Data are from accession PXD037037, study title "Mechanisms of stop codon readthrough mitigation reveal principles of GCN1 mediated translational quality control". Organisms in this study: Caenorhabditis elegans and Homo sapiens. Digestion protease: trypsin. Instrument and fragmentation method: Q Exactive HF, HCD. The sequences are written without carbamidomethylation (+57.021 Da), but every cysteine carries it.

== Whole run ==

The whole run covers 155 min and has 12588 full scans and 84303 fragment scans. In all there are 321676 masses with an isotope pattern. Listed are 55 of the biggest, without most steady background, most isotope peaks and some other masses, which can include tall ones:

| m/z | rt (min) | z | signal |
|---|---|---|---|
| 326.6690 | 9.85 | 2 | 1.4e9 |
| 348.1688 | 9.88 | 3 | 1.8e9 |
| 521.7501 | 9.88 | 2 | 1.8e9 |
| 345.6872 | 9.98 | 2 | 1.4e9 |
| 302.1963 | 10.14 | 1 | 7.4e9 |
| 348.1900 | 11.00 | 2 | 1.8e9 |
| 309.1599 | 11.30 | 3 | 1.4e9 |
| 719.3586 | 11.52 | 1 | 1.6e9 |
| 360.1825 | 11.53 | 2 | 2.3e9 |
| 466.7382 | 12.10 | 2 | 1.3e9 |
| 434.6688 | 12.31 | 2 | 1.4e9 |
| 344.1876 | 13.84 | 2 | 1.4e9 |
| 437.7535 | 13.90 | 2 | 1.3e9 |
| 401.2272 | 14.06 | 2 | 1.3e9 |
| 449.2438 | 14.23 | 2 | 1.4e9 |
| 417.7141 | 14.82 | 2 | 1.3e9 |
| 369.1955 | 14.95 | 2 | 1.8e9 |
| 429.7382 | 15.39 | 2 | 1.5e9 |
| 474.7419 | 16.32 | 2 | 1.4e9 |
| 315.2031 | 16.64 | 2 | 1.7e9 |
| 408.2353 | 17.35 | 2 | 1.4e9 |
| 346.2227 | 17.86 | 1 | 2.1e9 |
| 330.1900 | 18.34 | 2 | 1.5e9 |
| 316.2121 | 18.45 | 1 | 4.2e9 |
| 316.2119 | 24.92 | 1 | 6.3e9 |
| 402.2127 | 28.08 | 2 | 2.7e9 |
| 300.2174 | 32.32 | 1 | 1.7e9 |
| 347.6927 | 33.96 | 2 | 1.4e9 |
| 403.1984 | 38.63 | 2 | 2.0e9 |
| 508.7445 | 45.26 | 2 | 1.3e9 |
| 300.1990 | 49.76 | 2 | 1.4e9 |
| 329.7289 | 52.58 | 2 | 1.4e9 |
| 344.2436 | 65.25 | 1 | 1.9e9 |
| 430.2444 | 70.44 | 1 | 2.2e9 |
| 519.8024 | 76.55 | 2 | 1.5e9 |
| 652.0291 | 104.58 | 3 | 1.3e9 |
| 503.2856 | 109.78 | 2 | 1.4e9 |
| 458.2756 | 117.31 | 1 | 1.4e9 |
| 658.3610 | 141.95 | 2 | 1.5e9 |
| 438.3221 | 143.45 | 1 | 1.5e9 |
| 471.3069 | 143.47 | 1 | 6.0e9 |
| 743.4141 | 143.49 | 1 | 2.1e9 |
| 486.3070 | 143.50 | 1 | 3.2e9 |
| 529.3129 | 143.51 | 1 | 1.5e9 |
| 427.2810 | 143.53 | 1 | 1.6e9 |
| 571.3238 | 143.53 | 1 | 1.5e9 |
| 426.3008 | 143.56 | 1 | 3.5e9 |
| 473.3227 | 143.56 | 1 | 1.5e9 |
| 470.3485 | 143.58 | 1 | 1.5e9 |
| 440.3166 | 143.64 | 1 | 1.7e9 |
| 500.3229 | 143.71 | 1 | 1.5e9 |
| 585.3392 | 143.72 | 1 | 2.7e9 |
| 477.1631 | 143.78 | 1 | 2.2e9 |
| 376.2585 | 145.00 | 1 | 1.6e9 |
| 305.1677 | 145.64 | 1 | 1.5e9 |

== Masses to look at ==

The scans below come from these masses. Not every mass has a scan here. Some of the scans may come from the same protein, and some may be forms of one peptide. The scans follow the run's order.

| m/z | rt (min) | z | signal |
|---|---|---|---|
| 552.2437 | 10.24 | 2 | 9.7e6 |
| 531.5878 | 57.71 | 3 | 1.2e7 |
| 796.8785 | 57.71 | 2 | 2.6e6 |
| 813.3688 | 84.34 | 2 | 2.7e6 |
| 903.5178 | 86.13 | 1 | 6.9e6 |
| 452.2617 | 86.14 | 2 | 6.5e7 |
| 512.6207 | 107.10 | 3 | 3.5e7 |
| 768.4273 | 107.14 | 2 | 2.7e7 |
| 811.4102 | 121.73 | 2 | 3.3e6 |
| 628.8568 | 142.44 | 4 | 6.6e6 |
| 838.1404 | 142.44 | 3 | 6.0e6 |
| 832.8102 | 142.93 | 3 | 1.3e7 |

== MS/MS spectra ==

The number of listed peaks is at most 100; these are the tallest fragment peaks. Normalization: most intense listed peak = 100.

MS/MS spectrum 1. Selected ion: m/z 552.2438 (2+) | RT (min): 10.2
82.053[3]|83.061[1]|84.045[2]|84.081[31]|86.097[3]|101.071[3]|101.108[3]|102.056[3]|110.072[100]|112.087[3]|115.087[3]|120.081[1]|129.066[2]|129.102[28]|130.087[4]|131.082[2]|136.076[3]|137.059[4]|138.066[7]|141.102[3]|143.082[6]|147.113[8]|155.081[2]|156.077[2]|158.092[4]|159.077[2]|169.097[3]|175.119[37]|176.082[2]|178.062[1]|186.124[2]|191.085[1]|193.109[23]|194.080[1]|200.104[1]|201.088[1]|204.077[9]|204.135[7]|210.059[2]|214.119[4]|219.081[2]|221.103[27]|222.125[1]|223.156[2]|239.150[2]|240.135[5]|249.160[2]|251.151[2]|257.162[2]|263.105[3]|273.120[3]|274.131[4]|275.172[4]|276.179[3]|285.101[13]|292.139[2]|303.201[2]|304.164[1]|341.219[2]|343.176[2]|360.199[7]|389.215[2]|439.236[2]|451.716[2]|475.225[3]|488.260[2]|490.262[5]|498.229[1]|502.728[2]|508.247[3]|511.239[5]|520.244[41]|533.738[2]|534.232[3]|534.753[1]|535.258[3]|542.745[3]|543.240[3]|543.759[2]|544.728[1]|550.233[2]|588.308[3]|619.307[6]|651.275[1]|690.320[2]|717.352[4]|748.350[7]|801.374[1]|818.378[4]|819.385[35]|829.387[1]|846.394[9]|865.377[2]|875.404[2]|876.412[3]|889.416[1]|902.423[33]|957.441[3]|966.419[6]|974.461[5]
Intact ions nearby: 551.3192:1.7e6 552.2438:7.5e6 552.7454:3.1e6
Annotated peaks:
- y1 +R, 175.119
- y3 +VD, 389.215
- y4 +T, 490.262
- y5 +E, 619.307
- y6 +E, 748.350
- y7 +A, 819.385
- y8 +M[+15.9949], 966.419
- b2 +HM[+15.9949], 285.101
- y1-NH3, 158.092
- y2-NH3, 273.120
- y7-H2O, 801.374
- y8-CH4SO, 902.423
- b2-CH4SO, 221.103
- b3-CH4SO, 292.139
- b6-CH4SO, 651.275
- precursor-CH4SO^2, 520.244
- precursor-H2O^2, 543.240
- immonium E-H2O, 84.045
- immonium E, 102.056
- immonium H, 110.072
- immonium R-NH3, 112.087
Possible sequences:
* HM[+15.9949]AEETVDR (near certain)
Protein: Probable glycerol-3-phosphate dehydrogenase, mitochondrial (gpdh-3, P90795)
Probable second peptide in the scan: KQEEIDNAR (2+, m/z 551.78): b2 257.162, y3 360.199, y4 475.225, y5 588.308, y6 717.352, y7 846.394, y8 974.461

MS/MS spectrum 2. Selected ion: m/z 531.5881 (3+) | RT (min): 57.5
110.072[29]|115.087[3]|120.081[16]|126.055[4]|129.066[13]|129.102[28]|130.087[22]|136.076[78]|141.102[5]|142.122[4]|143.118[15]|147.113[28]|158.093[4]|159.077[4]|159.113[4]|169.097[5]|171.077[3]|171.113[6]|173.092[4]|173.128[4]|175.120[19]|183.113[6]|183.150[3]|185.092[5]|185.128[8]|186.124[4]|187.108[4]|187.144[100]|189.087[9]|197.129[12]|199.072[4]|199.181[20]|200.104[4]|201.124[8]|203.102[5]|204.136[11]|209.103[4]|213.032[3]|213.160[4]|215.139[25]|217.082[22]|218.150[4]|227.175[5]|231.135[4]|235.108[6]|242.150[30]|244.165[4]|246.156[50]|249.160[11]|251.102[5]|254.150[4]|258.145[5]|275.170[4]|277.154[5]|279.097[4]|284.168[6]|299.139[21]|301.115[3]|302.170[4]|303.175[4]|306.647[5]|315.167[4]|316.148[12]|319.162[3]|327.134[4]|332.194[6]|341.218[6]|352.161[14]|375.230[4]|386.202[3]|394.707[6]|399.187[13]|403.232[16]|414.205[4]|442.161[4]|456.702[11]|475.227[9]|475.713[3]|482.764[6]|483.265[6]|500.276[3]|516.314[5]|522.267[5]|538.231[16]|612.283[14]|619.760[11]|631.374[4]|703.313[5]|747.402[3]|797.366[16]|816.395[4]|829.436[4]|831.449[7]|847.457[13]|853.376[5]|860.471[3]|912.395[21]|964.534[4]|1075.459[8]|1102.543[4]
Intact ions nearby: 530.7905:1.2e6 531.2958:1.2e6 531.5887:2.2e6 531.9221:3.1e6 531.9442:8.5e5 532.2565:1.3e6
Annotated peaks:
- y1 +R, 175.120
- y2 +A, 246.156
- y4 +ND, 475.227
- y5 +H, 612.283
- y5^2, 306.647
- y7 +GQ, 797.366
- y7^2, 399.187
- y8 +D, 912.395
- y8^2, 456.702
- y9 +Y, 1075.459
- y9^2, 538.231
- y10^2 +Y, 619.760
- b2 +GA, 129.066
- b3 +L, 242.150
- y1-NH3, 158.093
- internal DGQ, 301.115
- internal YYD, 442.161
- immonium H, 110.072
- immonium Y, 136.076
Possible sequences:
* GALIYYDGQHNDAR (near certain)
Protein: Probable glycerol-3-phosphate dehydrogenase, mitochondrial (gpdh-3, P90795)

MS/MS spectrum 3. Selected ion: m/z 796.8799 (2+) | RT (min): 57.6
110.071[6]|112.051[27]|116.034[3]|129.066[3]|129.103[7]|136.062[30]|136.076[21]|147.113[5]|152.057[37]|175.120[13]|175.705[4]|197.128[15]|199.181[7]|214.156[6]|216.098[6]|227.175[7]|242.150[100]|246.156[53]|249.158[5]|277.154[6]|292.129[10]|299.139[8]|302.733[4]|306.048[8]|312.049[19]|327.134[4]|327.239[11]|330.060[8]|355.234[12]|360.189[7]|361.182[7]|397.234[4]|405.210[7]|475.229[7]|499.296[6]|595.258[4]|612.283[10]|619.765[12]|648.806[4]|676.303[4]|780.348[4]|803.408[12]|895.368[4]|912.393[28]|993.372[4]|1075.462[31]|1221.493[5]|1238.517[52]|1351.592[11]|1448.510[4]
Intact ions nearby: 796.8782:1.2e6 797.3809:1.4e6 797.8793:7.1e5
Same neutral mass as scan 2, in a different charge state and at about the same time. Recurring here: scan 2's b3, y1, y2, y4, y5, y8, y9 and y10^2.
Annotated peaks:
- y1 +R, 175.120
- y2 +A, 246.156
- y3 +D, 361.182
- y4 +N, 475.229
- y5 +H, 612.283
- y8 +DGQ, 912.393
- y9 +Y, 1075.462
- y10 +Y, 1238.517
- y10^2, 619.765
- y11 +I, 1351.592
- y11^2, 676.303
- b2 +GA, 129.066
- b3 +L, 242.150
- b4 +I, 355.234
- y5-NH3, 595.258
- y7-NH3, 780.348
- y8-NH3, 895.368
- y10-NH3, 1221.493
- a3, 214.156
- a4, 327.239
- internal LI-CO, 199.181
- internal LI, 227.175
- internal IY-CO, 249.158
- internal IY, 277.154
- internal YY-CO, 299.139
- internal YY, 327.134
- immonium H, 110.071
- immonium Y, 136.076
Possible sequences:
* GALIYYDGQHNDAR (near certain)
Protein: Probable glycerol-3-phosphate dehydrogenase, mitochondrial (gpdh-3, P90795)

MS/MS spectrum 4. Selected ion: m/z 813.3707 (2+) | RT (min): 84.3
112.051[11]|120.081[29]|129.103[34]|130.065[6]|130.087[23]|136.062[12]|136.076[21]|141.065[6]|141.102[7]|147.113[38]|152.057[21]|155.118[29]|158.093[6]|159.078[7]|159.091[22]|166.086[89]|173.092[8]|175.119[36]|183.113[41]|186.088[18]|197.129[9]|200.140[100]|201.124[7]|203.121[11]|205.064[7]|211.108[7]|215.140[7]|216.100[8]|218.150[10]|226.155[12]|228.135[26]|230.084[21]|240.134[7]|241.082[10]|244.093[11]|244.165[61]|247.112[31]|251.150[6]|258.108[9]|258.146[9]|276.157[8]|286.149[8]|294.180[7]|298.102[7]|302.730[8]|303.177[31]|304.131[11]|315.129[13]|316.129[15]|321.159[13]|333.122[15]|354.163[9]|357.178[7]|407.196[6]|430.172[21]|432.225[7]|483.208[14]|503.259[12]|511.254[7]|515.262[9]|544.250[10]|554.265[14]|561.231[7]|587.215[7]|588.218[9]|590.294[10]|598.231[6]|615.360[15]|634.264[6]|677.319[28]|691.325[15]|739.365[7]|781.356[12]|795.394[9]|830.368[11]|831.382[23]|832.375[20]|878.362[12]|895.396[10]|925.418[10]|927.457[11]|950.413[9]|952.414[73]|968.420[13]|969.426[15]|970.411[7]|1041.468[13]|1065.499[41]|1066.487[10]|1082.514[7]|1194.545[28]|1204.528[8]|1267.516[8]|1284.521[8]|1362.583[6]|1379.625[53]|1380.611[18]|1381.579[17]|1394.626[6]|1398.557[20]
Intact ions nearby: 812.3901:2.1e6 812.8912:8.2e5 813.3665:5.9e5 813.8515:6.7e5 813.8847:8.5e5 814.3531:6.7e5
Annotated peaks:
- y1 +R, 175.119
- y2 +Q, 303.177
- y3 +E, 432.225
- y4 +A, 503.259
- y5 +S, 590.294
- y6 +S, 677.319
- y7 +W[+31.9898], 895.396
- y8 +G, 952.414
- y9 +L, 1065.499
- y10 +E, 1194.545
- y12 +GQ, 1379.625
- b2 +VM[+15.9949], 247.112
- b3 +G, 304.131
- b5 +QE, 561.231
- y1-NH3, 158.093
- y2-NH3, 286.149
- y7-NH3, 878.362
- y12-NH3, 1362.583
- b2-CH4SO, 183.113
- b3-CH4SO, 240.134
- internal GQE, 315.129
- internal M[+15.9949]GQ, 333.122
- immonium W, 159.091
Possible sequences:
* VM[+15.9949]GQELGW[+31.9898]SSAEQR (very likely)
Protein: Probable glycerol-3-phosphate dehydrogenase, mitochondrial (gpdh-3, P90795)

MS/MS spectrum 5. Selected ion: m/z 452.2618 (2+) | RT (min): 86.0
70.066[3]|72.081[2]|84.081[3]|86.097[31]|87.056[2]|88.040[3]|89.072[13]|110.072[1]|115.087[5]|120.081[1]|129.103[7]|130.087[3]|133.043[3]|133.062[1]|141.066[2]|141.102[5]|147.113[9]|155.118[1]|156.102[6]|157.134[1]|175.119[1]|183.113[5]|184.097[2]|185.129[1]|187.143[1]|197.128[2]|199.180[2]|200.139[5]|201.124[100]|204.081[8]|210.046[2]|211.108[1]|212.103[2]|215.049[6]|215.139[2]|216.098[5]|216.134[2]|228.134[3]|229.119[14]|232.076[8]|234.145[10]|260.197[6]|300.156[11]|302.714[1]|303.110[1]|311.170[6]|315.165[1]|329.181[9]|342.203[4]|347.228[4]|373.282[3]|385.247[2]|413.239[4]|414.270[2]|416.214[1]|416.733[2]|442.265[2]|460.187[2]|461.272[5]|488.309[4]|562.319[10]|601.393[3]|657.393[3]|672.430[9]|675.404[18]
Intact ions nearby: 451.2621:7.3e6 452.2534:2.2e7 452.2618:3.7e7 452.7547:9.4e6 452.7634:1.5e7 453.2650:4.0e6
Annotated peaks:
- y1 +K, 147.113
- y2 +S, 234.145
- y3 +L, 347.228
- y4 +N, 461.272
- y5 +T, 562.319
- y6 +L, 675.404
- b2 +DI, 229.119
- b3 +L, 342.203
- y1-H2O, 129.103
- y1-NH3, 130.087
- y2-H2O, 216.134
- y6-H2O, 657.393
- b2-H2O, 211.108
- a1, 88.040
- a2, 201.124
- internal LT-CO, 187.143
- internal LT-H2O, 197.128
- internal NL-CO, 200.139
- internal LT, 215.139
- internal TN, 216.098
- internal NL, 228.134
- internal LTN-H2O, 311.170
- internal NLS, 315.165
- internal LTN, 329.181
- internal TNLS, 416.214
- internal ILTN, 442.265
- immonium K-NH3, 84.081
- immonium L/I, 86.097
- immonium N, 87.056
Possible sequences:
* DILTNLSK (near certain)
Protein: Probable glycerol-3-phosphate dehydrogenase, mitochondrial (gpdh-3, P90795)
Probable second peptide in the scan: ACAIDILK (2+, m/z 452.25): b2 232.076, y2 260.197, b3 303.110, y3 373.282, y4 488.309, y5 601.393, y6 672.430

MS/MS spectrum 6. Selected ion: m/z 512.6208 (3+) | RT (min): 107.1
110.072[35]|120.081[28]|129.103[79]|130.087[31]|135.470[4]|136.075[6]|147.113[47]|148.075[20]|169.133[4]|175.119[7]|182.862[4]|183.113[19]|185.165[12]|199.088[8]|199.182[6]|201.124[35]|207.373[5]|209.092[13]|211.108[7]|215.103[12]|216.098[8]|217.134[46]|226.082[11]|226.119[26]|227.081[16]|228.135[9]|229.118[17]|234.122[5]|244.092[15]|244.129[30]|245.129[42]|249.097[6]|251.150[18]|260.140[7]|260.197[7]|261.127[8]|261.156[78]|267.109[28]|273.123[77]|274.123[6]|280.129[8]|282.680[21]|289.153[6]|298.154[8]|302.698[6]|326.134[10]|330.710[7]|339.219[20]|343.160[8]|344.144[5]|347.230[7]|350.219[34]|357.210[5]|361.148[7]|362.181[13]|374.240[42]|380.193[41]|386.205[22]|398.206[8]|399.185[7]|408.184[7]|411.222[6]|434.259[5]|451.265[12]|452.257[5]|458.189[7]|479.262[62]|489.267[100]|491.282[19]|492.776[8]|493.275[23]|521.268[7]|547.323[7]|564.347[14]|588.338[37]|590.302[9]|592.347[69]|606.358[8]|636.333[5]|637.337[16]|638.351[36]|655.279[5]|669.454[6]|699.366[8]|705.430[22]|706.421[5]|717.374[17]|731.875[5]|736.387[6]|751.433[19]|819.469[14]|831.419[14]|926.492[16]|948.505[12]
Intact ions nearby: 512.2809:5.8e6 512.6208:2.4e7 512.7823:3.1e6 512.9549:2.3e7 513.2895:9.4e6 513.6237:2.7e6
Annotated peaks:
- y1 +K, 147.113
- y2 +N, 261.156
- y3 +L, 374.240
- y4 +D, 489.267
- y5 +V, 588.338
- y6 +E, 717.374
- y7 +N, 831.419
- b3 +VLH, 350.219
- b4 +E, 479.262
- b5 +L, 592.347
- b6 +L, 705.430
- b7 +N, 819.469
- b11^2, 638.351
- y1-H2O, 129.103
- y1-NH3, 130.087
- y2-NH3, 244.129
- y3-NH3, 357.210
- y6-H2O, 699.366
- y8-H2O, 926.492
- a2, 185.165
- a4, 451.265
- internal EV-CO, 201.124
- internal EV-H2O, 211.108
- internal VD, 215.103
- internal NE-CO, 216.098
- internal NE-H2O, 226.082
- internal LN, 228.135
- internal EV, 229.118
- internal NE, 244.092
- internal HE-H2O, 249.097
- internal LH, 251.150
- internal HE, 267.109
- internal EVD-H2O, 326.134
- internal NEV, 343.160
- internal EVD, 344.144
- internal LHE-H2O, 362.181
- internal LHE, 380.193
- internal NEVD, 458.189
- internal LHEL, 493.275
- immonium H, 110.072
Possible sequences:
* VLHELLNEVDLNK (near certain)
Protein: Probable glycerol-3-phosphate dehydrogenase, mitochondrial (gpdh-3, P90795)

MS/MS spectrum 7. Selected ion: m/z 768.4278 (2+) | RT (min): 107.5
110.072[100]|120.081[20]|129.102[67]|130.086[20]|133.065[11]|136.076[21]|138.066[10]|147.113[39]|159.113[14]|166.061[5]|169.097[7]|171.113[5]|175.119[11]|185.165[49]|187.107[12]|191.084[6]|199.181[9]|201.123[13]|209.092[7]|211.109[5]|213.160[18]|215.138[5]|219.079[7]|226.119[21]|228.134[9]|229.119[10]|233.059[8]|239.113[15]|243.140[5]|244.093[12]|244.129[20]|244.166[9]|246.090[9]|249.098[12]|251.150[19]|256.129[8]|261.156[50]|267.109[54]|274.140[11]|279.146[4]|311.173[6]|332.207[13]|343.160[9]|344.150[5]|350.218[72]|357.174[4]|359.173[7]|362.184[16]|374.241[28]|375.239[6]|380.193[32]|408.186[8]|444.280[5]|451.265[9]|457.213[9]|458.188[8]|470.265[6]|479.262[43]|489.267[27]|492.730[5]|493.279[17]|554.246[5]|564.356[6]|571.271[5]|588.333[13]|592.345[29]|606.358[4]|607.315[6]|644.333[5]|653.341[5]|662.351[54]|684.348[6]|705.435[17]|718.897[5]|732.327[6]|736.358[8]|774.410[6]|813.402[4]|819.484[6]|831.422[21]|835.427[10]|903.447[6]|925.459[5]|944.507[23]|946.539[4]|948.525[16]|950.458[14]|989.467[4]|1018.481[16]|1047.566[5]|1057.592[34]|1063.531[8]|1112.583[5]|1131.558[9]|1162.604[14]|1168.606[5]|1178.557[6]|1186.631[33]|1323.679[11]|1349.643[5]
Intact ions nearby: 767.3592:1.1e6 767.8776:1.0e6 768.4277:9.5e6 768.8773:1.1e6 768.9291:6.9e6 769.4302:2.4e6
The same neutral mass as scan 6, at another charge and at about the same time. Recurring here: scan 6's b5, b6, y1, y2, y3, y4, y5 and y7.
Annotated peaks:
- y1 +K, 147.113
- y2 +N, 261.156
- y3 +L, 374.241
- y4 +D, 489.267
- y5 +V, 588.333
- y7 +NE, 831.422
- y8 +L, 944.507
- y9 +L, 1057.592
- y10 +E, 1186.631
- y11^2 +H, 662.351
- y12^2 +L, 718.897
- b2 +VL, 213.160
- b3 +H, 350.218
- b4 +E, 479.262
- b5 +L, 592.345
- b6 +L, 705.435
- b8 +NE, 948.525
- b10 +VD, 1162.604
- y1-H2O, 129.102
- y1-NH3, 130.086
- y2-NH3, 244.129
- y11-H2O^2, 653.341
- b3-H2O, 332.207
- a2, 185.165
- a4, 451.265
- internal EV-CO, 201.123
- internal EV-H2O, 211.109
- internal LN, 228.134
- internal EV, 229.119
- internal HE-CO, 239.113
- internal NE, 244.093
- internal HE-H2O, 249.098
- internal LH, 251.150
- internal HE, 267.109
- internal NEV, 343.160
- internal LHE-H2O, 362.184
- internal LHE, 380.193
- internal NEVD, 458.188
- internal ELLN, 470.265
- internal LHEL, 493.279
- immonium H, 110.072
Possible sequences:
* VLHELLNEVDLNK (near certain)
Protein: Probable glycerol-3-phosphate dehydrogenase, mitochondrial (gpdh-3, P90795)
Probable second peptide in the scan: SVSMLDENGDILSR (2+, m/z 768.38): y1 175.119, b2 187.107, b3 274.140, y7 774.410, y9 1018.481, y10 1131.558, y12 1349.643

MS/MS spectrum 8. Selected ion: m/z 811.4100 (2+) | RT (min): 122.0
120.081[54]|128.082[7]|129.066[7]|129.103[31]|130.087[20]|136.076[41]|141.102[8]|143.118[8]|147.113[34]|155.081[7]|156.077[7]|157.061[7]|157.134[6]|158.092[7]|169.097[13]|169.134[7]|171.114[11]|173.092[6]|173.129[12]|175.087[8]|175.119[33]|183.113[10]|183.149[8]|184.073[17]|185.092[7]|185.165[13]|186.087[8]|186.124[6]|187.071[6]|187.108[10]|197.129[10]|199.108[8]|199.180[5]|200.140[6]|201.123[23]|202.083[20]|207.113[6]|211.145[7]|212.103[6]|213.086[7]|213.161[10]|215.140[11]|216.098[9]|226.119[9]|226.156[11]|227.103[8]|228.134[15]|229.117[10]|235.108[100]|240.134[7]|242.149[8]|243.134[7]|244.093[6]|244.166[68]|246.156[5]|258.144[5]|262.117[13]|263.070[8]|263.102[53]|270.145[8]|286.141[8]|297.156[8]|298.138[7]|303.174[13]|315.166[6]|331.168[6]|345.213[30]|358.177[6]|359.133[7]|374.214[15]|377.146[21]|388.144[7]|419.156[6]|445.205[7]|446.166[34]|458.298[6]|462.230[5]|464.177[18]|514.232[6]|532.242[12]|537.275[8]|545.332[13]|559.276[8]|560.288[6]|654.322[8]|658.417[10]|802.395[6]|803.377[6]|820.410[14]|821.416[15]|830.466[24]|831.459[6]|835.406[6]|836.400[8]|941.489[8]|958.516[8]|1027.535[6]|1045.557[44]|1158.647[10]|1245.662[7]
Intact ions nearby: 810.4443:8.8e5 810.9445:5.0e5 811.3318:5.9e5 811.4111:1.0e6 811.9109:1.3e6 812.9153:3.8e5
Annotated peaks:
- y1 +K, 147.113
- y2 +P, 244.166
- y3 +T, 345.213
- y4 +L, 458.298
- y5 +S, 545.332
- y6 +L, 658.417
- y8 +GD, 830.466
- y9 +Q, 958.516
- y10 +S, 1045.557
- y11 +L, 1158.647
- y12 +S, 1245.662
- b2 +DF, 263.102
- b3 +N, 377.146
- b4 +S, 464.177
- y1-H2O, 129.103
- y1-NH3, 130.087
- y2-H2O, 226.156
- y9-NH3, 941.489
- y10-H2O, 1027.535
- b3-H2O, 359.133
- b4-H2O, 446.166
- a2, 235.108
- precursor-H2O^2, 802.395
- internal QG-CO, 158.092
- internal TP-CO, 171.114
- internal SL-CO, 173.129
- internal SL-H2O, 183.113
- internal NS-H2O, 184.073
- internal QG, 186.087
- internal LT-H2O, 197.129
- internal TP, 199.108
- internal SL, 201.123
- internal NS, 202.083
- internal LT, 215.140
- internal SQ, 216.098
- internal DL, 229.117
- internal FN, 262.117
- internal GDL, 286.141
- internal NSL-H2O, 297.156
- internal NSL, 315.166
- internal SQGD, 388.144
- immonium F, 120.081
Possible sequences:
* DFNSLSQGDLSLTPK (near certain)
Protein: SSD domain-containing protein (ptr-4, Q95YD0)

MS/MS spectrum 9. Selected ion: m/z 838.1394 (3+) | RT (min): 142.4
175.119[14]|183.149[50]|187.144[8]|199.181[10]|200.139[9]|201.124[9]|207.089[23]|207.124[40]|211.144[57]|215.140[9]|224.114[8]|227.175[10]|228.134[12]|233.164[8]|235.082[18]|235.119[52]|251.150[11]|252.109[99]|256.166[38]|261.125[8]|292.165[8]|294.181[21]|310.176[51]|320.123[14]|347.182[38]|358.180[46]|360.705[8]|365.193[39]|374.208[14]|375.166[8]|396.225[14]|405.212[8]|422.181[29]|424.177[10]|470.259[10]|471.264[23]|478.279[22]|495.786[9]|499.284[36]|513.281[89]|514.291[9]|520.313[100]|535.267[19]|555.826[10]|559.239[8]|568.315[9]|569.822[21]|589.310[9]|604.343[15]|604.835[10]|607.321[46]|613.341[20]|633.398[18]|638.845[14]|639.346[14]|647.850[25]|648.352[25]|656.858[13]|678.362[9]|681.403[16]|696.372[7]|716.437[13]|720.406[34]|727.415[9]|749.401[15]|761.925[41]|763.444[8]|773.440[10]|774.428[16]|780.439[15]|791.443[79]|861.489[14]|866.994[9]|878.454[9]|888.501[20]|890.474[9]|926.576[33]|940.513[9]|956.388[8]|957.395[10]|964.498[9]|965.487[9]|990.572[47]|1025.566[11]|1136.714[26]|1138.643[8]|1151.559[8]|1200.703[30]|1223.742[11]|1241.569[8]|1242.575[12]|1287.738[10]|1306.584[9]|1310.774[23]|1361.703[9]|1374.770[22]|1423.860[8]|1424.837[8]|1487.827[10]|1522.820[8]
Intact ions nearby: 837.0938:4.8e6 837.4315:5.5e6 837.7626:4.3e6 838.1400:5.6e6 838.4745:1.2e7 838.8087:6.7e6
Annotated peaks:
- y2 +YK, 310.176
- y4 +PI, 520.313
- y5 +L, 633.398
- y6 +M[+15.9949], 780.439
- y8 +PI, 990.572
- y8^2, 495.786
- y10 +PL, 1200.703
- y11 +S, 1287.738
- y12 +S, 1374.770
- y15^2 +PHL, 861.489
- b2 +HN, 252.109
- b3 +L, 365.193
- b4 +L, 478.279
- b5 +E, 607.321
- b6 +I, 720.406
- b6^2, 360.705
- b7 +A, 791.443
- b7^2, 396.225
- b8 +P, 888.501
- b9 +H, 1025.566
- b9^2, 513.281
- b10 +L, 1138.643
- b10^2, 569.822
- b11^2 +S, 613.341
- b12^2 +S, 656.858
- b14 +PL, 1522.820
- b14^2, 761.925
- b16^2 +PI, 866.994
- b17^2 +M[+15.9949], 940.513
- y2-H2O, 292.165
- y6-CH4SO, 716.437
- y8-CH4SO, 926.576
- y10-CH4SO, 1136.714
- y11-CH4SO, 1223.742
- y12-CH4SO, 1310.774
- y13-CH4SO, 1423.860
- b2-NH3, 235.082
- b3-H2O, 347.182
- b5-H2O, 589.310
- b7-H2O, 773.440
- b11-H2O^2, 604.343
- b11-NH3^2, 604.835
- b12-H2O^2, 647.850
- b12-NH3^2, 648.352
- b13-H2O^2, 696.372
- a2, 224.114
- a7, 763.444
- internal PL-CO, 183.149
- internal LL-CO, 199.181
- internal NL-CO, 200.139
- internal LS, 201.124
- internal PH-CO, 207.124
- internal PL, 211.144
- internal LL, 227.175
- internal NL, 228.134
- internal PH, 235.119
- internal HL, 251.150
- internal IM[+15.9949], 261.125
- internal PIM[+15.9949], 358.180
- internal PIY, 374.208
- internal NLLE, 470.259
- internal LPIM[+15.9949], 471.264
- internal PLPIM[+15.9949], 568.315
- internal PLPIM[+15.9949]L, 681.403
Possible sequences:
* HNLLEIAPHLSSPLPIM[+15.9949]LPIYK (near certain)
Protein: Probable glycerol-3-phosphate dehydrogenase, mitochondrial (gpdh-3, P90795)
Probable second peptide in the scan: FDGLLLSGLPTASSDASQTLISCR (3+, m/z 837.09): y1 175.119, b3 320.123, y3 422.181, y4 535.267, y6 749.401

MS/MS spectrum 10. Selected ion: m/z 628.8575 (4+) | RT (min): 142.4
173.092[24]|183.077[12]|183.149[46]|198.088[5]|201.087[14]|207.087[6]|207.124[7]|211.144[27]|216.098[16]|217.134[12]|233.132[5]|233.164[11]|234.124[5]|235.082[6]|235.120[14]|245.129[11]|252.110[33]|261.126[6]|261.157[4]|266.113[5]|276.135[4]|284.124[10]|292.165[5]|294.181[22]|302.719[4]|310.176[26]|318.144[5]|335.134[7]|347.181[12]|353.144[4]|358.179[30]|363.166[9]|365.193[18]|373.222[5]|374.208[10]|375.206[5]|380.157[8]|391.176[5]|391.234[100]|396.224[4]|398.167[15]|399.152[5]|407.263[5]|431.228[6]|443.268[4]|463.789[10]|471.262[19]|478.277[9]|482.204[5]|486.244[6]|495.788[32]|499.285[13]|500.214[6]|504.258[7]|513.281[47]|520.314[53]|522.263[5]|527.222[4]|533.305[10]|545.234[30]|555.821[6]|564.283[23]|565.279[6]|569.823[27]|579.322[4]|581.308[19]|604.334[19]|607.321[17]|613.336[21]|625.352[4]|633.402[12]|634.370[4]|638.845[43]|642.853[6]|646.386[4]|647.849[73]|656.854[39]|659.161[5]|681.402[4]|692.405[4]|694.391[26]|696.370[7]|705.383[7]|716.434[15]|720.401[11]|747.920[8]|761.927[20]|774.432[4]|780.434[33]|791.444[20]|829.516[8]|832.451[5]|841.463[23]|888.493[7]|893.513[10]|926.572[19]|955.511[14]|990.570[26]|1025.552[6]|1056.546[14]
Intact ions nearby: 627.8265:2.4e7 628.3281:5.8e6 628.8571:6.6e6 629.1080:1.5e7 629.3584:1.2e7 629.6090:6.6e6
Same neutral mass as scan 9, at another charge and at about the same time. Shared peaks include scan 9's b12^2, b14^2, y2, y4, y5, y6, y8 and y8^2.
Annotated peaks:
- y2 +YK, 310.176
- y4 +PI, 520.314
- y5 +L, 633.402
- y6 +M[+15.9949], 780.434
- y7 +I, 893.513
- y8 +P, 990.570
- y8^2, 495.788
- b2 +HN, 252.110
- b3 +L, 365.193
- b4 +L, 478.277
- b5 +E, 607.321
- b6 +I, 720.401
- b7 +A, 791.444
- b7^2, 396.224
- b8 +P, 888.493
- b9 +H, 1025.552
- b9^2, 513.281
- b10^2 +L, 569.823
- b11^2 +S, 613.336
- b12^2 +S, 656.854
- b13^2 +P, 705.383
- b14^2 +L, 761.927
- y2-H2O, 292.165
- y6-CH4SO, 716.434
- y7-CH4SO, 829.516
- y8-CH4SO, 926.572
- y8-CH4SO^2, 463.789
- b2-NH3, 235.082
- b3-H2O, 347.181
- b11-H2O^2, 604.334
- b12-H2O^2, 647.849
- b13-H2O^2, 696.370
- a5, 579.322
- a6, 692.405
- internal PL-CO, 183.149
- internal PH-CO, 207.124
- internal PL, 211.144
- internal IM[+15.9949]-CO, 233.132
- internal PH, 235.120
- internal IM[+15.9949], 261.126
- internal PIM[+15.9949], 358.179
- internal IM[+15.9949]L, 374.208
- internal LPIM[+15.9949], 471.262
- internal PHLSS, 522.263
- internal PLPIM[+15.9949]L, 681.402
Possible sequences:
* HNLLEIAPHLSSPLPIM[+15.9949]LPIYK (near certain)
Protein: Probable glycerol-3-phosphate dehydrogenase, mitochondrial (gpdh-3, P90795)

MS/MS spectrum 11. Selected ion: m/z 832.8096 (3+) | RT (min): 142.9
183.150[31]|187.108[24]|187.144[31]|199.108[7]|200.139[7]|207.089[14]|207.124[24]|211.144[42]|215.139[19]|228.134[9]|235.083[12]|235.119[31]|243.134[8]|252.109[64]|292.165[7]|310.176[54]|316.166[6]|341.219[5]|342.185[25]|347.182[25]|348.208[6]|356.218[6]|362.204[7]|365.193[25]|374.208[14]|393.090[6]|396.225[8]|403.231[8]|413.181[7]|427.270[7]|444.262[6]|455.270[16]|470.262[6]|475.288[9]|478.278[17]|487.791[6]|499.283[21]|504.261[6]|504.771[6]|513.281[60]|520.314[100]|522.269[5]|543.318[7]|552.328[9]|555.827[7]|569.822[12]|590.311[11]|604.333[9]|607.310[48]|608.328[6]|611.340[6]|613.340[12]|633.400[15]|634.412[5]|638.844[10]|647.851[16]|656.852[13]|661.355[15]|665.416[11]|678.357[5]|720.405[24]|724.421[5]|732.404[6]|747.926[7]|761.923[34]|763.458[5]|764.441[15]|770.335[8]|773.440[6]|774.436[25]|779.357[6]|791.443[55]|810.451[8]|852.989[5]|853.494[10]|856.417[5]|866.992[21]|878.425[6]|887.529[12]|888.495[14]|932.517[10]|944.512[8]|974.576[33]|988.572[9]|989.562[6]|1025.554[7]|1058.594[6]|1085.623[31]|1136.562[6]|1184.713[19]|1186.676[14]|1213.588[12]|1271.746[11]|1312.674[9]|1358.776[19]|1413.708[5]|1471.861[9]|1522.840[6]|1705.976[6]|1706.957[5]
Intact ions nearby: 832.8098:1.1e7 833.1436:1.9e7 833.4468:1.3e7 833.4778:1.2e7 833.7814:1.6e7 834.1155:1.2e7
Against scan 9, this peptide measures about 15.99 Da lighter. Shared peaks include that scan's b11^2, b12^2, b14, b14^2, b16^2, y2, y4 and y5. Moved by the same mass, divided by the ion's charge: scan 9's b17^2 to 932.517, y6 to 764.441, y8 to 974.576, y8^2 to 487.791, y10 to 1184.713.
Annotated peaks:
- y2 +YK, 310.176
- y4 +PI, 520.314
- y5 +L, 633.400
- y6 +M, 764.441
- y8 +PI, 974.576
- y8^2, 487.791
- y10 +PL, 1184.713
- y11 +S, 1271.746
- y12 +S, 1358.776
- y13 +L, 1471.861
- y15 +PH, 1705.976
- y15^2, 853.494
- b2 +HN, 252.109
- b3 +L, 365.193
- b4 +L, 478.278
- b6 +EI, 720.405
- b7 +A, 791.443
- b7^2, 396.225
- b8 +P, 888.495
- b9 +H, 1025.554
- b9^2, 513.281
- b10^2 +L, 569.822
- b11^2 +S, 613.340
- b12^2 +S, 656.852
- b14 +PL, 1522.840
- b14^2, 761.923
- b15^2 +P, 810.451
- b16^2 +I, 866.992
- b17^2 +M, 932.517
- y2-H2O, 292.165
- y6-NH3^2, 374.208
- b2-NH3, 235.083
- b3-H2O, 347.182
- b9-NH3^2, 504.771
- b11-H2O^2, 604.333
- b12-H2O^2, 647.851
- internal PL-CO, 183.150
- internal NL-CO, 200.139
- internal PH-CO, 207.124
- internal PL, 211.144
- internal LE-CO, 215.139
- internal NL, 228.134
- internal PH, 235.119
- internal LE, 243.134
- internal NLL, 341.219
- internal PIM, 342.185
- internal LLE, 356.218
- internal LPIM, 455.270
- internal NLLE, 470.262
- internal PHLSS, 522.269
Possible sequences:
* HNLLEIAPHLSSPLPIMLPIYK (near certain)
Protein: Probable glycerol-3-phosphate dehydrogenase, mitochondrial (gpdh-3, P90795)

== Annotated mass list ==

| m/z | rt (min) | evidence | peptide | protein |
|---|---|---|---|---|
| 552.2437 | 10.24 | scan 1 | HM[+15.9949]AEETVDR | gpdh-3 |
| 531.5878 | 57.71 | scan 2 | GALIYYDGQHNDAR | gpdh-3 |
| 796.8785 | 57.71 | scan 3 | GALIYYDGQHNDAR | gpdh-3 |
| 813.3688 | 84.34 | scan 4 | VM[+15.9949]GQELGW[+31.9898]SSAEQR | gpdh-3 |
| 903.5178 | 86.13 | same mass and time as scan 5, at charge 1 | DILTNLSK | gpdh-3 |
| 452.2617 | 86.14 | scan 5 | DILTNLSK | gpdh-3 |
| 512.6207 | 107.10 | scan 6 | VLHELLNEVDLNK | gpdh-3 |
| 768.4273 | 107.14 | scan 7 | VLHELLNEVDLNK | gpdh-3 |
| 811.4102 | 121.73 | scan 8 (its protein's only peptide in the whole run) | DFNSLSQGDLSLTPK | ptr-4 (rests on one peptide) |
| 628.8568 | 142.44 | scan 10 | HNLLEIAPHLSSPLPIM[+15.9949]LPIYK | gpdh-3 |
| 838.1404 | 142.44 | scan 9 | HNLLEIAPHLSSPLPIM[+15.9949]LPIYK | gpdh-3 |
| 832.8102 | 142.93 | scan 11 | HNLLEIAPHLSSPLPIMLPIYK | gpdh-3 |

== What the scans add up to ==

- Scans 1, 2, 3, 4, 5, 6, 7, 9, 10 and 11: 6 peptides of Probable glycerol-3-phosphate dehydrogenase, mitochondrial (gpdh-3, P90795). These scans cover residues 64-71, 150-171, 219-232, 443-451, 578-591 and 664-676 of its 722 residues.